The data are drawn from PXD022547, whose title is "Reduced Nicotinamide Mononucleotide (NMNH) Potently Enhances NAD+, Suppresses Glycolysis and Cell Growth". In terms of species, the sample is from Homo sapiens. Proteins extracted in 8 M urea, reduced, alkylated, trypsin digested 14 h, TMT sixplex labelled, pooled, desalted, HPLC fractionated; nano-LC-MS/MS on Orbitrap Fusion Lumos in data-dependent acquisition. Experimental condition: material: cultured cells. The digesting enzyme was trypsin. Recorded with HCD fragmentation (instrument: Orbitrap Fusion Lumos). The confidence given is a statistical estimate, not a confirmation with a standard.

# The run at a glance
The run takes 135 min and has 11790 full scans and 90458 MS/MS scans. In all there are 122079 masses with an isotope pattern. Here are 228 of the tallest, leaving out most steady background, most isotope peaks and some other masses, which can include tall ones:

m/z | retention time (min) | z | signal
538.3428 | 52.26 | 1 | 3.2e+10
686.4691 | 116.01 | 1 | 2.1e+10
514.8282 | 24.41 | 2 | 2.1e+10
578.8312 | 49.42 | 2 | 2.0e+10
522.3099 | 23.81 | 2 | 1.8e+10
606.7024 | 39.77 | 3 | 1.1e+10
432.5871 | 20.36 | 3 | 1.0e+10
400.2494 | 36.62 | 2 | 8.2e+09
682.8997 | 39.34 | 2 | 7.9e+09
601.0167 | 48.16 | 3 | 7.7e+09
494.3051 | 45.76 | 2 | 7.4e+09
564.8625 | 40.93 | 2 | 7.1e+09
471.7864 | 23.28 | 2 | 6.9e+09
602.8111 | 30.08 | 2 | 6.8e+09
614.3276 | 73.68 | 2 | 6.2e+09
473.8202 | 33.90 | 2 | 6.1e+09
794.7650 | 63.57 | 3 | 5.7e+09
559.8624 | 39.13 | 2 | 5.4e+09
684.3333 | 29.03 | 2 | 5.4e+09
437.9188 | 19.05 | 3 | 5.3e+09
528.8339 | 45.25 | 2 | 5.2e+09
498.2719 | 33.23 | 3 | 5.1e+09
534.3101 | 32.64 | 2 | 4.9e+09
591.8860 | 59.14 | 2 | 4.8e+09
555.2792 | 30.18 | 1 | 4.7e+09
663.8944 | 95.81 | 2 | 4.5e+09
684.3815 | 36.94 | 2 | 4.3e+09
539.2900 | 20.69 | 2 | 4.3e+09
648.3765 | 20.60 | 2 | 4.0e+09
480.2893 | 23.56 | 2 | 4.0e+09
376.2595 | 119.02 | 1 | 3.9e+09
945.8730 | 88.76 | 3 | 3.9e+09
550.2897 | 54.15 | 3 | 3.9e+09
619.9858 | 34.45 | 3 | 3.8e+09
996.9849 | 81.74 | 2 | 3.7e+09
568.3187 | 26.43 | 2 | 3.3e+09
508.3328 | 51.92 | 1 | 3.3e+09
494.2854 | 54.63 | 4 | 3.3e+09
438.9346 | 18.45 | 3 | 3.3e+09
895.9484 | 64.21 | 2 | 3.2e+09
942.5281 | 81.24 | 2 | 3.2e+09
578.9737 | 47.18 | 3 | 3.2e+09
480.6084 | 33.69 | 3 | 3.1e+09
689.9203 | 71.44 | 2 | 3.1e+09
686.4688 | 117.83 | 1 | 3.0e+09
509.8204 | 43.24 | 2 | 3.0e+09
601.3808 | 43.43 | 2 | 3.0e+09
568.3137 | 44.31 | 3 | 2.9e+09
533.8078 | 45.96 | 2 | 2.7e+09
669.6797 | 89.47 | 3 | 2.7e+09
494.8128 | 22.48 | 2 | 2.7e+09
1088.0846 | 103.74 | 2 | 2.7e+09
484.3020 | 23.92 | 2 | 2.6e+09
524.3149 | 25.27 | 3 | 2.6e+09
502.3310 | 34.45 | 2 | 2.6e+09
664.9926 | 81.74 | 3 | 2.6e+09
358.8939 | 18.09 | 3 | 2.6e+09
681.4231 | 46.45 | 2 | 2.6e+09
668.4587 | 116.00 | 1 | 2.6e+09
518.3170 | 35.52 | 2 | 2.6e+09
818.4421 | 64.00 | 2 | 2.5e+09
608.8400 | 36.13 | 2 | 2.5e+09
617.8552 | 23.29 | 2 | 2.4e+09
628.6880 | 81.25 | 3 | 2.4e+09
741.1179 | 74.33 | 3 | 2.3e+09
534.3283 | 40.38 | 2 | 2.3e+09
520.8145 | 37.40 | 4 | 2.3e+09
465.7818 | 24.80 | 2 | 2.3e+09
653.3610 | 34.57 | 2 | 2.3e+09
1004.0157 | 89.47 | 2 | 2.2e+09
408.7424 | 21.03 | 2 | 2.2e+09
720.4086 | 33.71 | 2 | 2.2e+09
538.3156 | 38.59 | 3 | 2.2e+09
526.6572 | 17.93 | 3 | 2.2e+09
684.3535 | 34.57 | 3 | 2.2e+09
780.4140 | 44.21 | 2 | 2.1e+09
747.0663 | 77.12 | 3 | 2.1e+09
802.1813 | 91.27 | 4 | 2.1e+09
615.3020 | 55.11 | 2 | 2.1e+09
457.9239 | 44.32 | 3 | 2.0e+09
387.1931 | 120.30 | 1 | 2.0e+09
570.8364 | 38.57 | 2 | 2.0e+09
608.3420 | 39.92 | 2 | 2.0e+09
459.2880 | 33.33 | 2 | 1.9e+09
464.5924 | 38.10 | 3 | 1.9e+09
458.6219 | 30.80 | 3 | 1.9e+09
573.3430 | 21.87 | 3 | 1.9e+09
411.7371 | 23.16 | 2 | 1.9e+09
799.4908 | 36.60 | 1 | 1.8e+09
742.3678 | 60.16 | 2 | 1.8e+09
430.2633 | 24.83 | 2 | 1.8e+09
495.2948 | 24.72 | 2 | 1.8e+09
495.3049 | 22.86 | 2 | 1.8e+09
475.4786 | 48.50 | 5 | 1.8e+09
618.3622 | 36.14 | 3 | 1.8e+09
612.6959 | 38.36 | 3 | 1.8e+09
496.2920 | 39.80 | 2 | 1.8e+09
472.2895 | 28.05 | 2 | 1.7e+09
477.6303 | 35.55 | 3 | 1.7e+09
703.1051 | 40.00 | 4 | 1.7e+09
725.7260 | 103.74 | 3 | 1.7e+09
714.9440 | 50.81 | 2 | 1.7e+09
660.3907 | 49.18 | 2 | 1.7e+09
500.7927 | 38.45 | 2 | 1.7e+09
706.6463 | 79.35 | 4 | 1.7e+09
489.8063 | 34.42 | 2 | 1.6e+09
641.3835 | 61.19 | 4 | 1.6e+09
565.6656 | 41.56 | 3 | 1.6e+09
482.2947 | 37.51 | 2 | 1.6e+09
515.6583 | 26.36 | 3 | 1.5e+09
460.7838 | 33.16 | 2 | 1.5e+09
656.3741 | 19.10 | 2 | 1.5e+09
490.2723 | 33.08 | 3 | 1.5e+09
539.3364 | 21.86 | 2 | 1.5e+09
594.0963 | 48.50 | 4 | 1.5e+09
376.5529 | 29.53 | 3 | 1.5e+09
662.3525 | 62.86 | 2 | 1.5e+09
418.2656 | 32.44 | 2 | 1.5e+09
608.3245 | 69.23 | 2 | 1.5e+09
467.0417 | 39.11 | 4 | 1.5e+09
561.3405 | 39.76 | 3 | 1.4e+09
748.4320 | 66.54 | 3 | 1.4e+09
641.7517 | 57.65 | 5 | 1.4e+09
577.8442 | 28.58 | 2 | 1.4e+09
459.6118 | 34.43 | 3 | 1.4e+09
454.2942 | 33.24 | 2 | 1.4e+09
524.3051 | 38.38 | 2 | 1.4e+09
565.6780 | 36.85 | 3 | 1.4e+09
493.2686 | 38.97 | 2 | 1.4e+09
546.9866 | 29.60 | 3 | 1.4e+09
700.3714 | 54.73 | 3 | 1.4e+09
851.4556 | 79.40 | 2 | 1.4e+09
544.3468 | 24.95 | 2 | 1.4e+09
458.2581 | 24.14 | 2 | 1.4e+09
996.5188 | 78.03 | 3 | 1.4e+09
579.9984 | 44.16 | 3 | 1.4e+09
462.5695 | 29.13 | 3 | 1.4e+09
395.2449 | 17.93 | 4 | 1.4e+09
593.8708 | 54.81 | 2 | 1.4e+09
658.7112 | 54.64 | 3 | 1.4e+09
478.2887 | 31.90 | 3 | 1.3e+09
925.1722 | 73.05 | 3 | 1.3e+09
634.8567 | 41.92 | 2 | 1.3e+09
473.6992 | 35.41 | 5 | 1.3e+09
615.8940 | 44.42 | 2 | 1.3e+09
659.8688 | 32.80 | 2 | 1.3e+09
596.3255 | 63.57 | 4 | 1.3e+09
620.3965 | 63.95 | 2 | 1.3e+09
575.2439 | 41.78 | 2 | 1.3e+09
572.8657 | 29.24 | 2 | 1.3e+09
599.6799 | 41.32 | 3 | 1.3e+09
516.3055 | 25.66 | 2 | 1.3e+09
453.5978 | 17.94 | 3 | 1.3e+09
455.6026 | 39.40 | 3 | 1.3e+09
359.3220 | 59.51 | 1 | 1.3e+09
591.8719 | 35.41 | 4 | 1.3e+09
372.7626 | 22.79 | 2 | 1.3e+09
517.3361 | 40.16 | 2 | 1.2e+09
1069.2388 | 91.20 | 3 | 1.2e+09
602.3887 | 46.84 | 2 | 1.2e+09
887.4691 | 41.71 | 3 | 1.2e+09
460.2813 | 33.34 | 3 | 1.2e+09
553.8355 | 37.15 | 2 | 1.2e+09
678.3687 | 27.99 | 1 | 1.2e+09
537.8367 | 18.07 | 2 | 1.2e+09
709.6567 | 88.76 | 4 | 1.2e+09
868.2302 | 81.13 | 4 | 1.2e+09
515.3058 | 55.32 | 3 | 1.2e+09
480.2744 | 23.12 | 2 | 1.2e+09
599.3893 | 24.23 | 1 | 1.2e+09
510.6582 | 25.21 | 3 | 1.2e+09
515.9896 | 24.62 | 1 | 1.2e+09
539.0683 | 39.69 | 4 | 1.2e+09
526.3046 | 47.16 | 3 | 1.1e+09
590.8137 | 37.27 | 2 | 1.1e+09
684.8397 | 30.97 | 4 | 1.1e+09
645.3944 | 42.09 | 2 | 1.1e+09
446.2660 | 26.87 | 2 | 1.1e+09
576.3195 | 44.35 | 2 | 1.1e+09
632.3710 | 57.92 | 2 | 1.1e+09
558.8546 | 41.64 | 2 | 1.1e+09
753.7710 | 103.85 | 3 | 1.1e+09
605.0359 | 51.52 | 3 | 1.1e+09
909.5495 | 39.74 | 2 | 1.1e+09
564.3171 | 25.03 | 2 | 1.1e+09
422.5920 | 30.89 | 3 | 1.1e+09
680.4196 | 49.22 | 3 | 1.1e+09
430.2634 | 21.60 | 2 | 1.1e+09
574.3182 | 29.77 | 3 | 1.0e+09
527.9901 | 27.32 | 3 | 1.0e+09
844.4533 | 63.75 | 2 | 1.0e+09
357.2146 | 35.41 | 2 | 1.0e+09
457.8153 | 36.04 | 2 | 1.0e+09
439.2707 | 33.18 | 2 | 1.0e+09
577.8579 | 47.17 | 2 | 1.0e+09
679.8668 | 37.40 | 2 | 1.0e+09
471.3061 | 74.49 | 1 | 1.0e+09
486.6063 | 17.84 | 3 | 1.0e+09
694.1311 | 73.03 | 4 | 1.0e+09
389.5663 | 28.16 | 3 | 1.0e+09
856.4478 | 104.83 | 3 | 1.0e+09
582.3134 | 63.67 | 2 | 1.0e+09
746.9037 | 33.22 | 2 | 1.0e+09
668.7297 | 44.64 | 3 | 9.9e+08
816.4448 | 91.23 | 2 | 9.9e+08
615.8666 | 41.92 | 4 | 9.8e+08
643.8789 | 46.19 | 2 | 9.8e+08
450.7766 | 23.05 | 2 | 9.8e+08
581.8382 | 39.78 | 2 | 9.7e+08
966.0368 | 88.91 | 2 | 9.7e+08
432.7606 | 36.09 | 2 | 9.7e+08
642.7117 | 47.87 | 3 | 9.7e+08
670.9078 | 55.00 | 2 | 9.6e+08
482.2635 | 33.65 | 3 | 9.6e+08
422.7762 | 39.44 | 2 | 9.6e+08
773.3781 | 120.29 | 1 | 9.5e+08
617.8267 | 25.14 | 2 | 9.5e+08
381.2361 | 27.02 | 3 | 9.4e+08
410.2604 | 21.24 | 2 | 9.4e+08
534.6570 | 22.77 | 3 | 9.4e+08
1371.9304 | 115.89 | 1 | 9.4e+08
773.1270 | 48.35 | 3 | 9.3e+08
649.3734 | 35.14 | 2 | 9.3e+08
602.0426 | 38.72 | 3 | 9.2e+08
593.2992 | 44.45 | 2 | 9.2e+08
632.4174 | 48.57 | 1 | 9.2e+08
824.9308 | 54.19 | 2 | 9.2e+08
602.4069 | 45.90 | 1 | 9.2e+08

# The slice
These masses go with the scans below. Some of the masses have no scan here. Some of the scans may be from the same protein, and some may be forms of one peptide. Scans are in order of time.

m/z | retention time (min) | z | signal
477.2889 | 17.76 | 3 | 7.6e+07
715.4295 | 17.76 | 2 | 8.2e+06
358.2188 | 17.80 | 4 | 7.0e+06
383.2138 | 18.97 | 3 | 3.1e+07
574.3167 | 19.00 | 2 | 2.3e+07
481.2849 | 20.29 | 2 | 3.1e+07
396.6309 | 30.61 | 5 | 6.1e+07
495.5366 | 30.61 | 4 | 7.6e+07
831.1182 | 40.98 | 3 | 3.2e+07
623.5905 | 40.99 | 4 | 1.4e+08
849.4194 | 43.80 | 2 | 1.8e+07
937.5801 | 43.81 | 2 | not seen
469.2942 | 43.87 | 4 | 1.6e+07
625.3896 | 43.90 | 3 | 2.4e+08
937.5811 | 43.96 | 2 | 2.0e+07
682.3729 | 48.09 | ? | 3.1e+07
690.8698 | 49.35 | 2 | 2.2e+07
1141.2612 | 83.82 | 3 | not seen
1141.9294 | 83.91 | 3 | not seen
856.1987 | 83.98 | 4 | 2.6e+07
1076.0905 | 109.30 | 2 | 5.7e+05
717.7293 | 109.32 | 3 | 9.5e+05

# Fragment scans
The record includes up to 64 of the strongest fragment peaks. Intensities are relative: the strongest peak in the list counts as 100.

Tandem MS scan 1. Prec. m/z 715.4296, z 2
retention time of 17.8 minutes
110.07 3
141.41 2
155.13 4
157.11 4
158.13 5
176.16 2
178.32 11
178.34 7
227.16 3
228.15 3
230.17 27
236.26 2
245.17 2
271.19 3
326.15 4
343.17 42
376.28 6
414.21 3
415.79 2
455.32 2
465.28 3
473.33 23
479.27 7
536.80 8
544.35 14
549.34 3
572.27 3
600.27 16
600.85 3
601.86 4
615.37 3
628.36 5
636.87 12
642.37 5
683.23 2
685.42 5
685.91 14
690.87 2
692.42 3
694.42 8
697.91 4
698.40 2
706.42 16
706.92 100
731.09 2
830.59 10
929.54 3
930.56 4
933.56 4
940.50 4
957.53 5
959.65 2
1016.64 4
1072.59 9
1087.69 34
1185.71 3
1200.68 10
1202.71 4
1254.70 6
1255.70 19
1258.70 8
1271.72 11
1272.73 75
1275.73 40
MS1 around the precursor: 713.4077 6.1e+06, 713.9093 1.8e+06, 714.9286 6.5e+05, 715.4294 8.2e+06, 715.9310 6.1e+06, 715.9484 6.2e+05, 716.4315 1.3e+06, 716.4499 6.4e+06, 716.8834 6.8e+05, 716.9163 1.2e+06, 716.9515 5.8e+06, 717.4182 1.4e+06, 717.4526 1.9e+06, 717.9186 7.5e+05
Best match: RADAGEK[+229.1629]PK[+229.1629]
Confidence: 99%
Protein: Glutamine--tRNA ligase (QARS1, P47897)
Peak labels: b2 at 228.15, intact tag at 230.17, b3-17 at 326.15, b3 at 343.17, y1 at 376.28, b4 at 414.21, y2-18 at 455.32, y2 at 473.33, b7^2+ at 479.27, y6^2+ at 544.35, b6 at 600.27, y7^2+ at 601.86, int(AGEK[+229.1629]) at 615.37, precursor-18^2+ at 706.42, precursor-17^2+ at 706.92, y3 at 830.59, a7 at 929.54, b7-17 at 940.50, b7 at 957.53, y5 at 1016.64, y6 at 1087.69, y7 at 1202.71

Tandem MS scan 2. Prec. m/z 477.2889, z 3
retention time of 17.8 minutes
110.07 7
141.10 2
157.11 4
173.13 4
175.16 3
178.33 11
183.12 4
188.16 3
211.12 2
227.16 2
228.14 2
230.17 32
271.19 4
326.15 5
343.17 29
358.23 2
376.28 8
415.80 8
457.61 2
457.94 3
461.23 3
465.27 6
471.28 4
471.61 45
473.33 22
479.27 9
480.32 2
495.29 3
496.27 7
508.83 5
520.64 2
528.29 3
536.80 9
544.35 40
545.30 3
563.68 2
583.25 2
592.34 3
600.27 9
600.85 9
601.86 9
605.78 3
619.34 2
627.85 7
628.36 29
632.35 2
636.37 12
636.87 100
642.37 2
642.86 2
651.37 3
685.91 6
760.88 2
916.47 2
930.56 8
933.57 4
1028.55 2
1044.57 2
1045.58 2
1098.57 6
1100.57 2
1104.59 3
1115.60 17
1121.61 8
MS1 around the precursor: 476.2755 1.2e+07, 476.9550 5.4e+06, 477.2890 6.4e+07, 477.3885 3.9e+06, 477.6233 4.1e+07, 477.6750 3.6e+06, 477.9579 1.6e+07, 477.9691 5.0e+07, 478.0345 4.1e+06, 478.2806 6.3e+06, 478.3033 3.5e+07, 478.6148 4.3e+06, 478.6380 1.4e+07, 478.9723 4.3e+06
Same neutral mass as scan 1, in a different charge state and at about the same time. Recurring here: that scan's b2, b3, b6, b7^2+, y1, y2, y6^2+ and y7^2+.
Best match: RADAGEK[+229.1629]PK[+229.1629]
Confidence: 99%
Protein: Glutamine--tRNA ligase (QARS1, P47897)
Peak labels: b2-17 at 211.12, b2 at 228.14, intact tag at 230.17, b3-17 at 326.15, b3 at 343.17, y1 at 376.28, y3^2+ at 415.80, precursor-18^3+ at 471.28, precursor-17^3+ at 471.61, y2 at 473.33, b7^2+ at 479.27, y4^2+ at 480.32, y5^2+ at 508.83, y6^2+ at 544.35, b6-17 at 583.25, b6 at 600.27, y7^2+ at 601.86

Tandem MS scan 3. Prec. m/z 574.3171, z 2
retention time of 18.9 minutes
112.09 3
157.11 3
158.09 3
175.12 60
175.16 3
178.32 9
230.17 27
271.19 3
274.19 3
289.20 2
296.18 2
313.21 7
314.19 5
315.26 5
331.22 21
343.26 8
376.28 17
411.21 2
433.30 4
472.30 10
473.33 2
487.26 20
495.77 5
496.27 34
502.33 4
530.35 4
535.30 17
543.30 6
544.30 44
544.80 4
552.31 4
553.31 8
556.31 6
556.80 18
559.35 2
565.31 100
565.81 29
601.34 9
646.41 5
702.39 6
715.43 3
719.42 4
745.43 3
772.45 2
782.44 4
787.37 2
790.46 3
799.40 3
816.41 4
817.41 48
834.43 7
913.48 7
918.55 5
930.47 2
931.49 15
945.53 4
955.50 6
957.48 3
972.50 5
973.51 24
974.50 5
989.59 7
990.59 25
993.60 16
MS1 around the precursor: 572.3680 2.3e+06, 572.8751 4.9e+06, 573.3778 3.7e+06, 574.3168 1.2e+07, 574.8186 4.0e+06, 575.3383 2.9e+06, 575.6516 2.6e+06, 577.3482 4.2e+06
Best match: [+229.1629]-LEETDRR
Confidence: 95%
Protein: Glutamine--tRNA ligase (QARS1, P47897)
Peak labels: imm R-17 at 112.09, y1-18 at 157.11, y1-17 at 158.09, y1 at 175.12, intact tag at 230.17, y2-18 at 313.21, y2-17 at 314.19, a1 at 315.26, y2 at 331.22, b1 at 343.26, b2 at 472.30, b6^2+ at 487.26, precursor-18^2+ at 565.31, precursor-17^2+ at 565.81, b3 at 601.34, b4 at 702.39, y6-18 at 787.37, b5-18 at 799.40, b5 at 817.41, a6 at 945.53, b6 at 973.51

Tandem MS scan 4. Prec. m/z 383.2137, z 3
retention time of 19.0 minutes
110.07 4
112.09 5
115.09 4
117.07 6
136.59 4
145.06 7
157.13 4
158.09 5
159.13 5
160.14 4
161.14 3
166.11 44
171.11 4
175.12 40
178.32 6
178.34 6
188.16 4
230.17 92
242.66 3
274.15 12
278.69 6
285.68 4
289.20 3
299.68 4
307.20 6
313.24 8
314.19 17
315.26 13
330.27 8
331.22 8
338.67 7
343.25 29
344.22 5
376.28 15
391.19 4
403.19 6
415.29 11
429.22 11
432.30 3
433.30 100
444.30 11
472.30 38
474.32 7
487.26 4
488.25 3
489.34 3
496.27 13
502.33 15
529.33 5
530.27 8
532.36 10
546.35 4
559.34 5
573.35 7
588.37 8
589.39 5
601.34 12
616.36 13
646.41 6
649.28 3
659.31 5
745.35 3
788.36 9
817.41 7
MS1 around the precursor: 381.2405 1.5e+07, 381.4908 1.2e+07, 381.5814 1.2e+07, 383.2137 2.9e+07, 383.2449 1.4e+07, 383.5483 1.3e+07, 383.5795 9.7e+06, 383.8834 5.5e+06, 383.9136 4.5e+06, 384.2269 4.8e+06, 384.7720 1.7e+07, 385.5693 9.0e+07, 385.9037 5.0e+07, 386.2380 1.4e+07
Same neutral mass as scan 3, at another charge and at about the same time. Shared peaks include scan 3's b1, b2, b3, b5, b6^2+, y1 and y2.
Best match: [+229.1629]-LEETDRR
Confidence: 99%
Protein: Glutamine--tRNA ligase (QARS1, P47897)
Peak labels: imm R-17 at 112.09, y1-17 at 158.09, y2^2+ at 166.11, y1 at 175.12, intact tag at 230.17, y4^2+ at 274.15, y2-17 at 314.19, a1 at 315.26, y2 at 331.22, y5^2+ at 338.67, b1 at 343.25, y6^2+ at 403.19, y3-17 at 429.22, a2 at 444.30, b2 at 472.30, b6^2+ at 487.26, y4-17 at 530.27, a3 at 573.35, b3 at 601.34, y5-17 at 659.31, y6-17 at 788.36, b5 at 817.41

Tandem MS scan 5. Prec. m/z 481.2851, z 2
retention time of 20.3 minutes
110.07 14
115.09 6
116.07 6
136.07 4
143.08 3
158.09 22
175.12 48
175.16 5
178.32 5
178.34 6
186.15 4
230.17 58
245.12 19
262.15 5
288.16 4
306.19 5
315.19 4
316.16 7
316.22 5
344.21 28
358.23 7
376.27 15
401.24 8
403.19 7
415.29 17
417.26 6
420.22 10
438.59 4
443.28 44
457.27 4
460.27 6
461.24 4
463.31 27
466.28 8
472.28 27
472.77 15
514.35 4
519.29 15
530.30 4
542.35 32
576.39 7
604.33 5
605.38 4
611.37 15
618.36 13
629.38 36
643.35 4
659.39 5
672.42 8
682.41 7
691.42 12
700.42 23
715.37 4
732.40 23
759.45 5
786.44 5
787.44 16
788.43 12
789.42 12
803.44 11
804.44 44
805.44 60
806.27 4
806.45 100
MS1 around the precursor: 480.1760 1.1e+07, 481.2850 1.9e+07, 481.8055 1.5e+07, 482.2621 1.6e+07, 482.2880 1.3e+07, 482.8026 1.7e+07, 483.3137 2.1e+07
Best match: [+229.1629]-NVVSASR
Confidence: 99%
Protein: Proteasomal ATPase-associated factor 1 (PAAF1, Q9BRP4)
Peak labels: y1-17 at 158.09, y1 at 175.12, intact tag at 230.17, y2-17 at 245.12, y2 at 262.15, y3-17 at 316.16, a1 at 316.22, b1 at 344.21, y4-17 at 403.19, a2 at 415.29, y4 at 420.22, b2 at 443.28, precursor-18^2+ at 472.28, precursor-17^2+ at 472.77, a3 at 514.35, y5 at 519.29, b3 at 542.35, b4-18 at 611.37, y6 at 618.36, b4 at 629.38, a5 at 672.42, b5-18 at 682.41, b5 at 700.42

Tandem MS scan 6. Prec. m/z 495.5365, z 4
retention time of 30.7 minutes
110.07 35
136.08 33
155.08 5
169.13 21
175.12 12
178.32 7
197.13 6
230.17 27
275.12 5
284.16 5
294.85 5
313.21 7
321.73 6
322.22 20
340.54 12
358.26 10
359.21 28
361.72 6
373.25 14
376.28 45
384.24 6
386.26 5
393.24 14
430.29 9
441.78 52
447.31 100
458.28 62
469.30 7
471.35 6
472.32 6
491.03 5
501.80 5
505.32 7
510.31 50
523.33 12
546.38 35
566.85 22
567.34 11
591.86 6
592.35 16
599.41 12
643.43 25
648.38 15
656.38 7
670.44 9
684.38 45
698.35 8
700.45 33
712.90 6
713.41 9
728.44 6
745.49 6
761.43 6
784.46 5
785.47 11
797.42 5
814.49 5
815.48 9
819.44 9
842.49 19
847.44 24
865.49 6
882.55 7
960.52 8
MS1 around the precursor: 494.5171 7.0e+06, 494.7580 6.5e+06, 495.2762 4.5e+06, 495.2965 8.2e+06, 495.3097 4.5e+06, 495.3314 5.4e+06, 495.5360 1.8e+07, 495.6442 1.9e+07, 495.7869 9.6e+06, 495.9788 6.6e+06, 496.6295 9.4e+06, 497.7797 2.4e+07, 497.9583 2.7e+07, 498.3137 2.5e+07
Best match: [+229.1629]-EVPEYLHHVNK[+229.1629]R
Confidence: 99%
Protein: Cullin-4B (CUL4B, Q13620)
Peak labels: imm H at 110.07, imm Y at 136.08, int(VP-28) at 169.13, y1 at 175.12, int(VP) at 197.13, intact tag at 230.17, int(HH) at 275.12, y5^3+ at 294.85, y6^3+ at 340.54, b1 at 359.21, y4^2+ at 373.25, a2 at 430.29, y5^2+ at 441.78, b2 at 458.28, precursor-18^4+ at 491.03, y6-17^2+ at 501.80, y6^2+ at 510.31, y7^2+ at 566.85, y8^2+ at 648.38, a4 at 656.38, b4 at 684.38, y9^2+ at 712.90, y4 at 745.49, y10^2+ at 761.43, a5 at 819.44, b5 at 847.44, y5 at 882.55, b6 at 960.52

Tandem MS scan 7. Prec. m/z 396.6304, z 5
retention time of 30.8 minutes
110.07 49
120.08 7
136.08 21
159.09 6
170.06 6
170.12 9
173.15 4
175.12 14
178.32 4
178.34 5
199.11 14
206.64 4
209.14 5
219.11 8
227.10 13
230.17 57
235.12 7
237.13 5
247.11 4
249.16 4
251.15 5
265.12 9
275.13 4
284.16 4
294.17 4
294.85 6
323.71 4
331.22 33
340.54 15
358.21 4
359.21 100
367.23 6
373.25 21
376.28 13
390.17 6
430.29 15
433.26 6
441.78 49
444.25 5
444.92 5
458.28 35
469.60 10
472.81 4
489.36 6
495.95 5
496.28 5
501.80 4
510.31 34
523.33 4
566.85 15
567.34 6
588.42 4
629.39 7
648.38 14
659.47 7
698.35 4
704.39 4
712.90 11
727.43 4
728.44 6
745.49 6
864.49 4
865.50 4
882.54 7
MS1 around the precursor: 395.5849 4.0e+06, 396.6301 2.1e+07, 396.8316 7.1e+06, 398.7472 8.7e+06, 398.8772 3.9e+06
The same neutral mass as scan 6, in a different charge state and at about the same time. Recurring here: scan 6's y5, y5^2+, y5^3+, y6^2+, y6^3+, y7^2+, y8^2+ and y9^2+.
Best match: [+229.1629]-EVPEYLHHVNK[+229.1629]R
Confidence: 99%
Protein: Cullin-4B (CUL4B, Q13620)
Peak labels: imm H at 110.07, imm Y at 136.08, y1 at 175.12, int(PE-28) at 199.11, int(HV-28) at 209.14, int(PE) at 227.10, intact tag at 230.17, int(HV) at 237.13, int(LH) at 251.15, int(HH) at 275.13, y5^3+ at 294.85, y3^2+ at 323.71, a1 at 331.22, y6^3+ at 340.54, b1 at 359.21, y4^2+ at 373.25, int(PEY) at 390.17, a2 at 430.29, y5-17^2+ at 433.26, y5^2+ at 441.78, b2 at 458.28, y6-17^2+ at 501.80, y6^2+ at 510.31, y7^2+ at 566.85, y3-17 at 629.39, y8^2+ at 648.38, y9-17^2+ at 704.39, y9^2+ at 712.90, y4 at 745.49, y5 at 882.54

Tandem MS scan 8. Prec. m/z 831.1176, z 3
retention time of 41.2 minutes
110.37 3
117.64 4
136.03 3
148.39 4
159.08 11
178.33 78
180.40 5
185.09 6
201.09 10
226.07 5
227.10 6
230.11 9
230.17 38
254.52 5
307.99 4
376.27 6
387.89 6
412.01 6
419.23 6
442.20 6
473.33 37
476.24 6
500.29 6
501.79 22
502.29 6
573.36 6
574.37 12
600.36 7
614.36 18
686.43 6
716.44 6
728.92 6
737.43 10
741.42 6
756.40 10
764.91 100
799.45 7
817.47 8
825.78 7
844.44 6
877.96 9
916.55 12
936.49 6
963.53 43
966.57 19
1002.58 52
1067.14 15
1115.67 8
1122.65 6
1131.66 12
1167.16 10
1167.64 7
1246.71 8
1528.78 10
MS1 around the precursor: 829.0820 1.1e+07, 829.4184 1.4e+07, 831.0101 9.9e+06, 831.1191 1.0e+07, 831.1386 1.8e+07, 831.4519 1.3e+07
Best match: [+229.1629]-RPK[+229.1629]EEEWDPEYTPK[+229.1629]
Confidence: 90%
Protein: Bcl-2-associated transcription factor 1 (BCLAF1, Q9NYF8)
Peak labels: intact tag at 230.17, y1 at 376.27, y2 at 473.33, y3 at 574.37, b6^2+ at 614.36, y4 at 737.43, b8-17^2+ at 756.40, b8^2+ at 764.91, b10^2+ at 877.96, y6 at 963.53

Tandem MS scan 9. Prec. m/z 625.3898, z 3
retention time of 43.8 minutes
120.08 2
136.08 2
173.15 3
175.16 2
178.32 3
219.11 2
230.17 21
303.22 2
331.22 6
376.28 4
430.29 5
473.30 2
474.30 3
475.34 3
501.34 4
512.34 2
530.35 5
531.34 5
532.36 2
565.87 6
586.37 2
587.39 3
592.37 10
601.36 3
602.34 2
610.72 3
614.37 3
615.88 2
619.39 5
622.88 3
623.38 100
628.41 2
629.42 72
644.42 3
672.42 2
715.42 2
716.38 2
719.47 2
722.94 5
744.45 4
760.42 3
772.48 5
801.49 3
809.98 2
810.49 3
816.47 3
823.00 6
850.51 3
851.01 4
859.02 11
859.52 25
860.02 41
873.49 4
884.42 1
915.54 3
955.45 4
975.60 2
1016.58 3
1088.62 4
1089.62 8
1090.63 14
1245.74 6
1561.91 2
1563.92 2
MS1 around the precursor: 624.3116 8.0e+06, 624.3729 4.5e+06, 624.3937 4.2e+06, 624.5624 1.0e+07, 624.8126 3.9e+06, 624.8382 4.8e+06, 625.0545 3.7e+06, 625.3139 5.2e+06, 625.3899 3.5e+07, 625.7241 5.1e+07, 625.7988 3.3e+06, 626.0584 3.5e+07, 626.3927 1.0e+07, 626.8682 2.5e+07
Best match: [+229.1629]-TVTLK[+229.1629]EDPGK[+229.1629]V
Confidence: 99%
Protein: Glutamine--tRNA ligase (QARS1, P47897)
Peak labels: intact tag at 230.17, a1 at 303.22, b1 at 331.22, b2 at 430.29, y2 at 475.34, b5^2+ at 501.34, int(PGK[+229.1629]) at 512.34, b3 at 531.34, y3 at 532.36, b6^2+ at 565.87, int(K[+229.1629]ED) at 602.34, b7-18^2+ at 614.37, y7^2+ at 615.88, precursor-18^3+ at 619.39, b7^2+ at 623.38, y4 at 629.42, b4 at 644.42, y8^2+ at 672.42, int(LK[+229.1629]ED) at 715.42, y9^2+ at 722.94, y5 at 744.45, y10^2+ at 772.48, y6 at 873.49, b7 at 1245.74

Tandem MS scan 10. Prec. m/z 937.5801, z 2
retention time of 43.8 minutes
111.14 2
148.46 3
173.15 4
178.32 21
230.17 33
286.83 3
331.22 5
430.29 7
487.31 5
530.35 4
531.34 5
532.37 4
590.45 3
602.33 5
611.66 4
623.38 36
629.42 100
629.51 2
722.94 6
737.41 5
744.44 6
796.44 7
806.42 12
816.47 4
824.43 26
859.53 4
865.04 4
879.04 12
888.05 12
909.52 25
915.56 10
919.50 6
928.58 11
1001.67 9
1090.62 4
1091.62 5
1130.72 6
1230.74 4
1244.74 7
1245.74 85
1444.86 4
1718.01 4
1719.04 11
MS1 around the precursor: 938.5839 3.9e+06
The same neutral mass as scan 9, at another charge and at about the same time. The peaks in common include that scan's b2, b3, b7, b7^2+, y3, y4, y5 and y9^2+.
Best match: [+229.1629]-TVTLK[+229.1629]EDPGK[+229.1629]V
Confidence: 99%
Protein: Glutamine--tRNA ligase (QARS1, P47897)
Peak labels: intact tag at 230.17, b1 at 331.22, b2 at 430.29, int(K[+229.1629]E) at 487.31, b3 at 531.34, y3 at 532.37, int(K[+229.1629]ED) at 602.33, b7^2+ at 623.38, y4 at 629.42, y9^2+ at 722.94, y5 at 744.44, b10^2+ at 879.04, precursor-18^2+ at 928.58, b5 at 1001.67, b6 at 1130.72, y7 at 1230.74, b7 at 1245.74, y9 at 1444.86

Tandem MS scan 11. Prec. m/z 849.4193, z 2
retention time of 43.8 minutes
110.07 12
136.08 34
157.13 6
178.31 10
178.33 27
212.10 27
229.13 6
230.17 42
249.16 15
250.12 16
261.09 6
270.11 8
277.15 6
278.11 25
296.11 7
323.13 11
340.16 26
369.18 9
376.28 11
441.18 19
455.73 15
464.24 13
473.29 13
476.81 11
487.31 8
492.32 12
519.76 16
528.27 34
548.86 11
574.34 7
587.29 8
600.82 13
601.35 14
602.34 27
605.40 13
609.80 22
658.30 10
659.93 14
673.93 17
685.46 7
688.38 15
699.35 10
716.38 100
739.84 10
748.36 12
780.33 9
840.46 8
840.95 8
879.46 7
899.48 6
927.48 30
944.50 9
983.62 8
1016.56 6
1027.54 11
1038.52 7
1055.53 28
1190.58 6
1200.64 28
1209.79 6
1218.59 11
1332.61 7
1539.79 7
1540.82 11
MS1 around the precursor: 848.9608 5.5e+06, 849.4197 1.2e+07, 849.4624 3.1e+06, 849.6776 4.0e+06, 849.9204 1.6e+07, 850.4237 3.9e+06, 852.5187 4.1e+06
Best match: DK[+229.1629]ENPNQYNYIA
Confidence: 99%
Protein: Cullin-4B (CUL4B, Q13620)
Peak labels: imm Y at 136.08, int(NP) at 212.10, intact tag at 230.17, int(YI-28) at 249.16, int(YN-28) at 250.12, int(YI) at 277.15, int(YN) at 278.11, int(PNQ) at 340.16, int(YNY) at 441.18, b6-17^2+ at 455.73, b6^2+ at 464.24, b2 at 473.29, int(K[+229.1629]E) at 487.31, b7-17^2+ at 519.76, b7^2+ at 528.27, a3 at 574.34, int(K[+229.1629]EN) at 601.35, b3 at 602.34, b8^2+ at 609.80, a4 at 688.38, b4-17 at 699.35, b4 at 716.38, b10-17^2+ at 739.84, b10^2+ at 748.36, int(PNQYNY) at 780.33, a6 at 899.48, b6 at 927.48, a7 at 1027.54, b7-17 at 1038.52, b7 at 1055.53, b8 at 1218.59

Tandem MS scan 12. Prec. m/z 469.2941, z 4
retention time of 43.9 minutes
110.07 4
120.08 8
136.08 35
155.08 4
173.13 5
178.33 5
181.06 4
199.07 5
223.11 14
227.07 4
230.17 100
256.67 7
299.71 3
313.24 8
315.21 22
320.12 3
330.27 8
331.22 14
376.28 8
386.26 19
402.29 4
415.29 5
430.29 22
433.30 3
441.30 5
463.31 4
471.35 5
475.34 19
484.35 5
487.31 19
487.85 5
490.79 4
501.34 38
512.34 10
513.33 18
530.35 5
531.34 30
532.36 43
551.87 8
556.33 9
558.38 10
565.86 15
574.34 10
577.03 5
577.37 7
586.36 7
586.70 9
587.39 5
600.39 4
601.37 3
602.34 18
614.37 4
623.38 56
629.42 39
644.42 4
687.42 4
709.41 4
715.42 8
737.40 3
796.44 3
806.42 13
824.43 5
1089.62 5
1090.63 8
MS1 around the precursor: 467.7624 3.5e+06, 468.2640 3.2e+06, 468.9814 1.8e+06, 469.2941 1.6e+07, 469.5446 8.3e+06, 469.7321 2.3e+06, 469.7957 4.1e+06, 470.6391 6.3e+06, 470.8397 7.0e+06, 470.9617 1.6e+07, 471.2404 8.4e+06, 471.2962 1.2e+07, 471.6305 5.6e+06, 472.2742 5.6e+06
The same neutral mass as scan 9, in a different charge state and at about the same time. Recurring here: that scan's b3, b4, b5^2+, b6^2+, b7^2+, y2, y3 and y4.
Best match: [+229.1629]-TVTLK[+229.1629]EDPGK[+229.1629]V
Confidence: 99%
Protein: Glutamine--tRNA ligase (QARS1, P47897)
Peak labels: int(PG) at 155.08, intact tag at 230.17, y4^2+ at 315.21, b1 at 331.22, a2 at 402.29, int(GK[+229.1629]) at 415.29, b2 at 430.29, int(LK[+229.1629]) at 471.35, y2 at 475.34, b5^2+ at 501.34, int(PGK[+229.1629]) at 512.34, b3-18 at 513.33, b3 at 531.34, y3 at 532.36, b6^2+ at 565.86, b10^3+ at 586.36, b10^3+ M+1 at 586.70, int(K[+229.1629]ED) at 602.34, b7-18^2+ at 614.37, b7^2+ at 623.38, y4 at 629.42, b4 at 644.42, int(LK[+229.1629]ED) at 715.42

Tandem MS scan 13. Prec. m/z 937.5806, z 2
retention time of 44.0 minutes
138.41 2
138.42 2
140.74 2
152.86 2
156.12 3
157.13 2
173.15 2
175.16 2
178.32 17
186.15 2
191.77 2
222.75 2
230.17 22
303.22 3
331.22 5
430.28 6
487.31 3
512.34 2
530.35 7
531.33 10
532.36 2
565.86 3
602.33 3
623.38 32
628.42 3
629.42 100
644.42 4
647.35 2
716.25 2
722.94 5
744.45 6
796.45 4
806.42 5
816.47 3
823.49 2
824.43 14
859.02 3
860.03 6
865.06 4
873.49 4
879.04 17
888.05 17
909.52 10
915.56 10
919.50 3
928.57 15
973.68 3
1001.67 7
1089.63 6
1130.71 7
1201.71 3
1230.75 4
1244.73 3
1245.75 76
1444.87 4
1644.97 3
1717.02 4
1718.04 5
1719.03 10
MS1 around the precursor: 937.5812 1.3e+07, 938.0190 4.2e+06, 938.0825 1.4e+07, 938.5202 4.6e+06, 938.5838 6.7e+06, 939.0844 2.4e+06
Same neutral mass as scan 12, in a different charge state and at about the same time. Recurring here: that scan's b1, b2, b3, b4, b6^2+, b7^2+, y3 and y4.
Best match: [+229.1629]-TVTLK[+229.1629]EDPGK[+229.1629]V
Confidence: 99%
Protein: Glutamine--tRNA ligase (QARS1, P47897)
Peak labels: intact tag at 230.17, a1 at 303.22, b1 at 331.22, b2 at 430.28, int(K[+229.1629]E) at 487.31, int(PGK[+229.1629]) at 512.34, b3 at 531.33, y3 at 532.36, b6^2+ at 565.86, int(K[+229.1629]ED) at 602.33, b7^2+ at 623.38, y4 at 629.42, b4 at 644.42, y9^2+ at 722.94, y5 at 744.45, y6 at 873.49, b10^2+ at 879.04, precursor-18^2+ at 928.57, a5 at 973.68, b5 at 1001.67, b6 at 1130.71, y7 at 1230.75, b7 at 1245.75, y9 at 1444.87

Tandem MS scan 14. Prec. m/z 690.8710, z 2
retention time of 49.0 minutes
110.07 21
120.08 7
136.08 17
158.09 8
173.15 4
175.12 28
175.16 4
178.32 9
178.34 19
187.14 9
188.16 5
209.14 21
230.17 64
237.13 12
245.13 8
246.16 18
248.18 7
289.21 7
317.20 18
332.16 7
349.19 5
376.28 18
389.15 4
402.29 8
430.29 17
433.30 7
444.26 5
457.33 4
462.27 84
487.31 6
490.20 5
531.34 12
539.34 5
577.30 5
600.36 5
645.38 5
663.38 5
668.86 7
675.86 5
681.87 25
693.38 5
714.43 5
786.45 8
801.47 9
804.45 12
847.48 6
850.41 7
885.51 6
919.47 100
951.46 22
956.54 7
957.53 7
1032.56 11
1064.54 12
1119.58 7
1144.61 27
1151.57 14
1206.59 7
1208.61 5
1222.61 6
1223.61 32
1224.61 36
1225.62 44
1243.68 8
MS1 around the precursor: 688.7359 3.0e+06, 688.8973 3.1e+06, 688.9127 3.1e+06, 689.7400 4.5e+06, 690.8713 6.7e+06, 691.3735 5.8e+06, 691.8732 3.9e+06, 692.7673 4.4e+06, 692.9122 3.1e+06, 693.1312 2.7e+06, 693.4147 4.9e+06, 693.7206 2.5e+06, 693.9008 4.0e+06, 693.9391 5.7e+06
Best match: [+229.1629]-SITC[+57.0215]LDISSR
Confidence: 99%
Protein: Proteasomal ATPase-associated factor 1 (PAAF1, Q9BRP4)
Peak labels: y1-17 at 158.09, y1 at 175.12, intact tag at 230.17, y2-17 at 245.13, a1 at 289.21, b1 at 317.20, y3-17 at 332.16, y3 at 349.19, int(C[+57.0215]LD) at 389.15, a2 at 402.29, b2 at 430.29, y4-18 at 444.26, y4 at 462.27, int(TC[+57.0215]LD) at 490.20, b3 at 531.34, y5 at 577.30, precursor-18^2+ at 681.87, b5-18 at 786.45, b5 at 804.45, y7 at 850.41, b6 at 919.47, y8 at 951.46, b7 at 1032.56, y9 at 1064.54, b8 at 1119.58

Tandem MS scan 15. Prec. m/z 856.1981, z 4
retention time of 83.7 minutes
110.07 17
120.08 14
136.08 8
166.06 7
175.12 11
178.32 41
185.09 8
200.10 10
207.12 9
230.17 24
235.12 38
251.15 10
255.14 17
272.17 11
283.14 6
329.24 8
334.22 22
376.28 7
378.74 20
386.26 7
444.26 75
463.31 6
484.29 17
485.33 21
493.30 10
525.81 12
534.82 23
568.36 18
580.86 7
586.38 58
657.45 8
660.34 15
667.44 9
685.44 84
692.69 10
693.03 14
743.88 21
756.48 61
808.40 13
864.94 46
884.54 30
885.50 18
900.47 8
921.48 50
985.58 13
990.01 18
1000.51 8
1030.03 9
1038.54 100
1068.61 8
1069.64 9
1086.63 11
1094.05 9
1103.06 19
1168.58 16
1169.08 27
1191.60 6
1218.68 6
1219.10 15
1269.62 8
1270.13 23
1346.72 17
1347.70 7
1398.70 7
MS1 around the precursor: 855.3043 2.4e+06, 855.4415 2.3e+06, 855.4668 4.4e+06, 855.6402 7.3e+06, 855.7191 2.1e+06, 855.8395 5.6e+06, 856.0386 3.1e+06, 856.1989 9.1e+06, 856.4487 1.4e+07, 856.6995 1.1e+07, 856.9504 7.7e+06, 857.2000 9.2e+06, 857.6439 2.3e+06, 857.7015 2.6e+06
Best match: [+229.1629]-VGVTVAQTTMEPHLLEAC[+57.0215]VRDVLNDTAPR
Confidence: 99%
Protein: Glutamine--tRNA ligase (QARS1, P47897)
Peak labels: imm H at 110.07, y1 at 175.12, int(AQ) at 200.10, int(PH-28) at 207.12, intact tag at 230.17, int(PH) at 235.12, int(HL) at 251.15, y2-17 at 255.14, y2 at 272.17, b1 at 329.24, b2 at 386.26, y4 at 444.26, b3 at 485.33, b4-18 at 568.36, b4 at 586.38, a5 at 657.45, y17^3+ at 660.34, b5-18 at 667.44, b5 at 685.44, y18^3+ at 692.69, y18^3+ M+1 at 693.03, y13^2+ at 743.88, b6 at 756.48, y14^2+ at 808.40, y15^2+ at 864.94, b7 at 884.54, y16^2+ at 921.48, y17^2+ at 990.01, y9 at 1000.51, y18-17^2+ at 1030.03, y18^2+ at 1038.54, b9-18 at 1068.61, b9 at 1086.63, y19-18^2+ at 1094.05, y19^2+ at 1103.06, y20^2+ at 1168.58, y20^2+ M+1 at 1169.08, y21^2+ at 1219.10, y22^2+ at 1269.62, y22^2+ M+1 at 1270.13, b11 at 1346.72

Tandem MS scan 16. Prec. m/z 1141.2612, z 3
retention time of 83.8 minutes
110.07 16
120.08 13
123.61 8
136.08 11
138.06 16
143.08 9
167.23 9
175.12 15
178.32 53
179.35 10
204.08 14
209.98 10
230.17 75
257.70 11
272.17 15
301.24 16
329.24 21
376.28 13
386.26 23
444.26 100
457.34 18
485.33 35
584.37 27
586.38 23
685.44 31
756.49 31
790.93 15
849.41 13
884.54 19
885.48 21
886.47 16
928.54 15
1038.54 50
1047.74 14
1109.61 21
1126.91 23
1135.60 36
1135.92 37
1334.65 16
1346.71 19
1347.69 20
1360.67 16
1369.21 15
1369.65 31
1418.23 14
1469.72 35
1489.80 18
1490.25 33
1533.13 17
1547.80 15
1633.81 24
The same neutral mass as scan 15, in a different charge state and at about the same time. The peaks in common include that scan's b5, b6, b7, b11, y1, y2, y4 and y18^2+.
Best match: [+229.1629]-VGVTVAQTTMEPHLLEAC[+57.0215]VRDVLNDTAPR
Confidence: 90%
Protein: Glutamine--tRNA ligase (QARS1, P47897)
Peak labels: imm H at 110.07, y1 at 175.12, intact tag at 230.17, y2 at 272.17, a1 at 301.24, b1 at 329.24, b2 at 386.26, y4 at 444.26, a3 at 457.34, b3 at 485.33, b4 at 586.38, b5 at 685.44, b6 at 756.49, b13^2+ at 790.93, b7 at 884.54, y8 at 885.48, y18^2+ at 1038.54, precursor-17^3+ at 1135.60, b11 at 1346.71, y24-17^2+ at 1360.67, y13-17 at 1469.72

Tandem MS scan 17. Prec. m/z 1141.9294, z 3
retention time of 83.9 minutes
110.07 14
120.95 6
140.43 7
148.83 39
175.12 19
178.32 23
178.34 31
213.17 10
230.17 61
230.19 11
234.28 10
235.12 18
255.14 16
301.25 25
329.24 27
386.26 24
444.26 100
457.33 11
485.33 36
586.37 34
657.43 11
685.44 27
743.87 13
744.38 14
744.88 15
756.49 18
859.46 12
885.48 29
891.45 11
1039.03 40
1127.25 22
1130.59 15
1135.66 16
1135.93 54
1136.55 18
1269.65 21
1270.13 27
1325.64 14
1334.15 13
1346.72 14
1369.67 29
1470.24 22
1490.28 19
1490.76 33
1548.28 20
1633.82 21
Best match: [+229.1629]-VGVTVAQTTMEPHLLEAC[+57.0215]VRDVLNDTAPR at M+2
Confidence: 65%
Runners-up: [+229.1629]-VGVTVAQTTMEPHLLEAC[+57.0215]VRDVLN[+0.9840]DTAPR at M+1 (15%); [+229.1629]-VGVTVAQ[+0.9840]TTMEPHLLEAC[+57.0215]VRDVLNDTAPR at M+1 (5%)
A deamidated peptide is hard to tell from a heavier isotope of the unmodified one.
Protein: Glutamine--tRNA ligase (QARS1, P47897)
Peak labels under the best match: imm H at 110.07, y1 at 175.12, intact tag at 230.17, int(PH) at 235.12, y2-17 at 255.14, a1 at 301.25, b1 at 329.24, b2 at 386.26, y4 at 444.26, a3 at 457.33, b3 at 485.33, b4 at 586.37, b5 at 685.44, y13^2+ at 743.87, y13^2+ M+1 at 744.38, y13^2+ M+2 at 744.88, b6 at 756.49, y8 at 885.48, b11 at 1346.72

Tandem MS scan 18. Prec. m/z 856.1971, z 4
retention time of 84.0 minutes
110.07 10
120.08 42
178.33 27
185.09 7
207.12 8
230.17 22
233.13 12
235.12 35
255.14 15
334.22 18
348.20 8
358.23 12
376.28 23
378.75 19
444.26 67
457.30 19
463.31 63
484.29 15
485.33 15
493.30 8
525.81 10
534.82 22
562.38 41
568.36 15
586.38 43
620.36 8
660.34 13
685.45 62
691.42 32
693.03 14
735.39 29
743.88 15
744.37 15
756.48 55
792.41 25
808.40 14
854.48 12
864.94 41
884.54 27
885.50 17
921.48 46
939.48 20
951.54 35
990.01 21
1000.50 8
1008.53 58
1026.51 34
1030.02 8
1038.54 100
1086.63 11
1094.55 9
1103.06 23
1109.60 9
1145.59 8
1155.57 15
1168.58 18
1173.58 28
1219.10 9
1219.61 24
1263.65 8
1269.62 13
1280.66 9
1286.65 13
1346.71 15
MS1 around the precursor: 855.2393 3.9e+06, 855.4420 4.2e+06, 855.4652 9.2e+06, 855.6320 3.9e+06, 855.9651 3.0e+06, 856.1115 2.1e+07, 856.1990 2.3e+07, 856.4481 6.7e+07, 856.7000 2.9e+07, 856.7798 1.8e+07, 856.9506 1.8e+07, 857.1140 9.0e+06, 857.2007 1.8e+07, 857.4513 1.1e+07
Same neutral mass as scan 16, at another charge and at about the same time. The peaks in common include that scan's b3, b4, b5, b6, b7, b11, y4 and y18^2+.
Best match: [+229.1629]-VGVTVAQTTMEPHLLEAC[+57.0215]VRDVLNDTAPR
Confidence: 99%
Protein: Glutamine--tRNA ligase (QARS1, P47897)
Peak labels: imm H at 110.07, int(PH-28) at 207.12, intact tag at 230.17, int(PH) at 235.12, y2-17 at 255.14, int(PHL) at 348.20, y4 at 444.26, b3 at 485.33, b4-18 at 568.36, b4 at 586.38, y17^3+ at 660.34, b5 at 685.45, y13^2+ at 743.88, y13^2+ M+1 at 744.37, b6 at 756.48, y14^2+ at 808.40, y15^2+ at 864.94, b7 at 884.54, y16^2+ at 921.48, y17^2+ at 990.01, y9 at 1000.50, y18-17^2+ at 1030.02, y18^2+ at 1038.54, b9 at 1086.63, y19-17^2+ at 1094.55, y19^2+ at 1103.06, y20^2+ at 1168.58, y21^2+ at 1219.10, y21^2+ M+1 at 1219.61, y22^2+ at 1269.62, b11 at 1346.71

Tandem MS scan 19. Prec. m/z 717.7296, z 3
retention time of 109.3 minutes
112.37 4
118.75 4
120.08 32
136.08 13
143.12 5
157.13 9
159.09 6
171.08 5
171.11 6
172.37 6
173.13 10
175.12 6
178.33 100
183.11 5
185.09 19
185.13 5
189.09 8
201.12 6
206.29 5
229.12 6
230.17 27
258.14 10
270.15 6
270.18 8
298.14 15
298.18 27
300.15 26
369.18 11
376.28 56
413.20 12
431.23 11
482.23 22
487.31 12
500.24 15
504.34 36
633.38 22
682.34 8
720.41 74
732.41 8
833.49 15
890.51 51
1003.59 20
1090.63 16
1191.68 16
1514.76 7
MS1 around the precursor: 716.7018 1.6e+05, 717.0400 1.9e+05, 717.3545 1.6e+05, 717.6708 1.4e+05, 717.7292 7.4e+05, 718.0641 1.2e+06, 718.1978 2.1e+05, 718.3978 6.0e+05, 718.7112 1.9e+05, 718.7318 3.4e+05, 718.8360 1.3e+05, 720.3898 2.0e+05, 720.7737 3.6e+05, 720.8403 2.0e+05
Best match: [+42.0106]-AALDSLSLFTSLGLSEQK[+229.1629]
Confidence: 99%
Protein: Glutamine--tRNA ligase (QARS1, P47897)
Peak labels: imm F at 120.08, int(LG-28) at 143.12, int(AL-28) at 157.13, int(TS-18) at 171.08, int(LG) at 171.11, int(SL-28) at 173.13, int(SL-18) at 183.11, b2 at 185.09, int(AL) at 185.13, int(TS) at 189.09, int(SL) at 201.12, int(LD) at 229.12, intact tag at 230.17, int(SLG) at 258.14, a3 at 270.18, b3 at 298.18, int(ALD) at 300.15, y1 at 376.28, b4 at 413.20, b5-18 at 482.23, y2-17 at 487.31, b5 at 500.24, y2 at 504.34, y3 at 633.38, b7-18 at 682.34, y4 at 720.41, y5 at 833.49, y6 at 890.51, y7 at 1003.59, y8 at 1090.63, y9 at 1191.68

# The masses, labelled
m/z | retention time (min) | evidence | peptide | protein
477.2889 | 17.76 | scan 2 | RADAGEK[+229.1629]PK[+229.1629] | QARS1
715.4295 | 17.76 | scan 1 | RADAGEK[+229.1629]PK[+229.1629] | QARS1
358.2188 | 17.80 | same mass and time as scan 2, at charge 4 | RADAGEK[+229.1629]PK[+229.1629] | QARS1
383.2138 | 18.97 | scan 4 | [+229.1629]-LEETDRR | QARS1
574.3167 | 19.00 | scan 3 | [+229.1629]-LEETDRR | QARS1
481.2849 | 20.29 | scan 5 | [+229.1629]-NVVSASR | PAAF1
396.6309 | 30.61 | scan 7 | [+229.1629]-EVPEYLHHVNK[+229.1629]R | CUL4B
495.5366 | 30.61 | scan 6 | [+229.1629]-EVPEYLHHVNK[+229.1629]R | CUL4B
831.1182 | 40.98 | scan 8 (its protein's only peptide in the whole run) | [+229.1629]-RPK[+229.1629]EEEWDPEYTPK[+229.1629] | BCLAF1 (rests on one peptide)
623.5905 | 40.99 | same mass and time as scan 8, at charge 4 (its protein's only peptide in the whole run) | [+229.1629]-RPK[+229.1629]EEEWDPEYTPK[+229.1629] | BCLAF1 (rests on one peptide)
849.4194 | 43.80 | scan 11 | DK[+229.1629]ENPNQYNYIA | CUL4B
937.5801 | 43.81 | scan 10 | [+229.1629]-TVTLK[+229.1629]EDPGK[+229.1629]V | QARS1
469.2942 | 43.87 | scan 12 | [+229.1629]-TVTLK[+229.1629]EDPGK[+229.1629]V | QARS1
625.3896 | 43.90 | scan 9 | [+229.1629]-TVTLK[+229.1629]EDPGK[+229.1629]V | QARS1
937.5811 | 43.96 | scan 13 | [+229.1629]-TVTLK[+229.1629]EDPGK[+229.1629]V | QARS1
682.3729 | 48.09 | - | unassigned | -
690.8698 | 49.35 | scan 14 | [+229.1629]-SITC[+57.0215]LDISSR | PAAF1
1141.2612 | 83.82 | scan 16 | [+229.1629]-VGVTVAQTTMEPHLLEAC[+57.0215]VRDVLNDTAPR | QARS1
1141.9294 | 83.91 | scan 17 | [+229.1629]-VGVTVAQTTMEPHLLEAC[+57.0215]VRDVLNDTAPR at M+2 (uncertain) | QARS1
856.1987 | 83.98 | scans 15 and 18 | [+229.1629]-VGVTVAQTTMEPHLLEAC[+57.0215]VRDVLNDTAPR | QARS1
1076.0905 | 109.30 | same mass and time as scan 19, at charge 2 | [+42.0106]-AALDSLSLFTSLGLSEQK[+229.1629] | QARS1
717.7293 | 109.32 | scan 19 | [+42.0106]-AALDSLSLFTSLGLSEQK[+229.1629] | QARS1

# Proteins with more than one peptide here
- Scans 1, 2, 3, 4, 9, 10, 12, 13, 15, 16, 17, 18 and 19: 5 peptides of Glutamine--tRNA ligase (QARS1, P47897). These scans cover residues 2-19, 196-202, 539-567, 667-675 and 765-775 of its 775 residues.
- Scans 5 and 14: 2 peptides of Proteasomal ATPase-associated factor 1 (PAAF1, Q9BRP4). These scans cover residues 94-103 and 190-196 of its 392 residues.
- Scans 6, 7 and 11: 2 peptides of Cullin-4B (CUL4B, Q13620). These scans cover residues 409-420 and 902-913 of its 913 residues.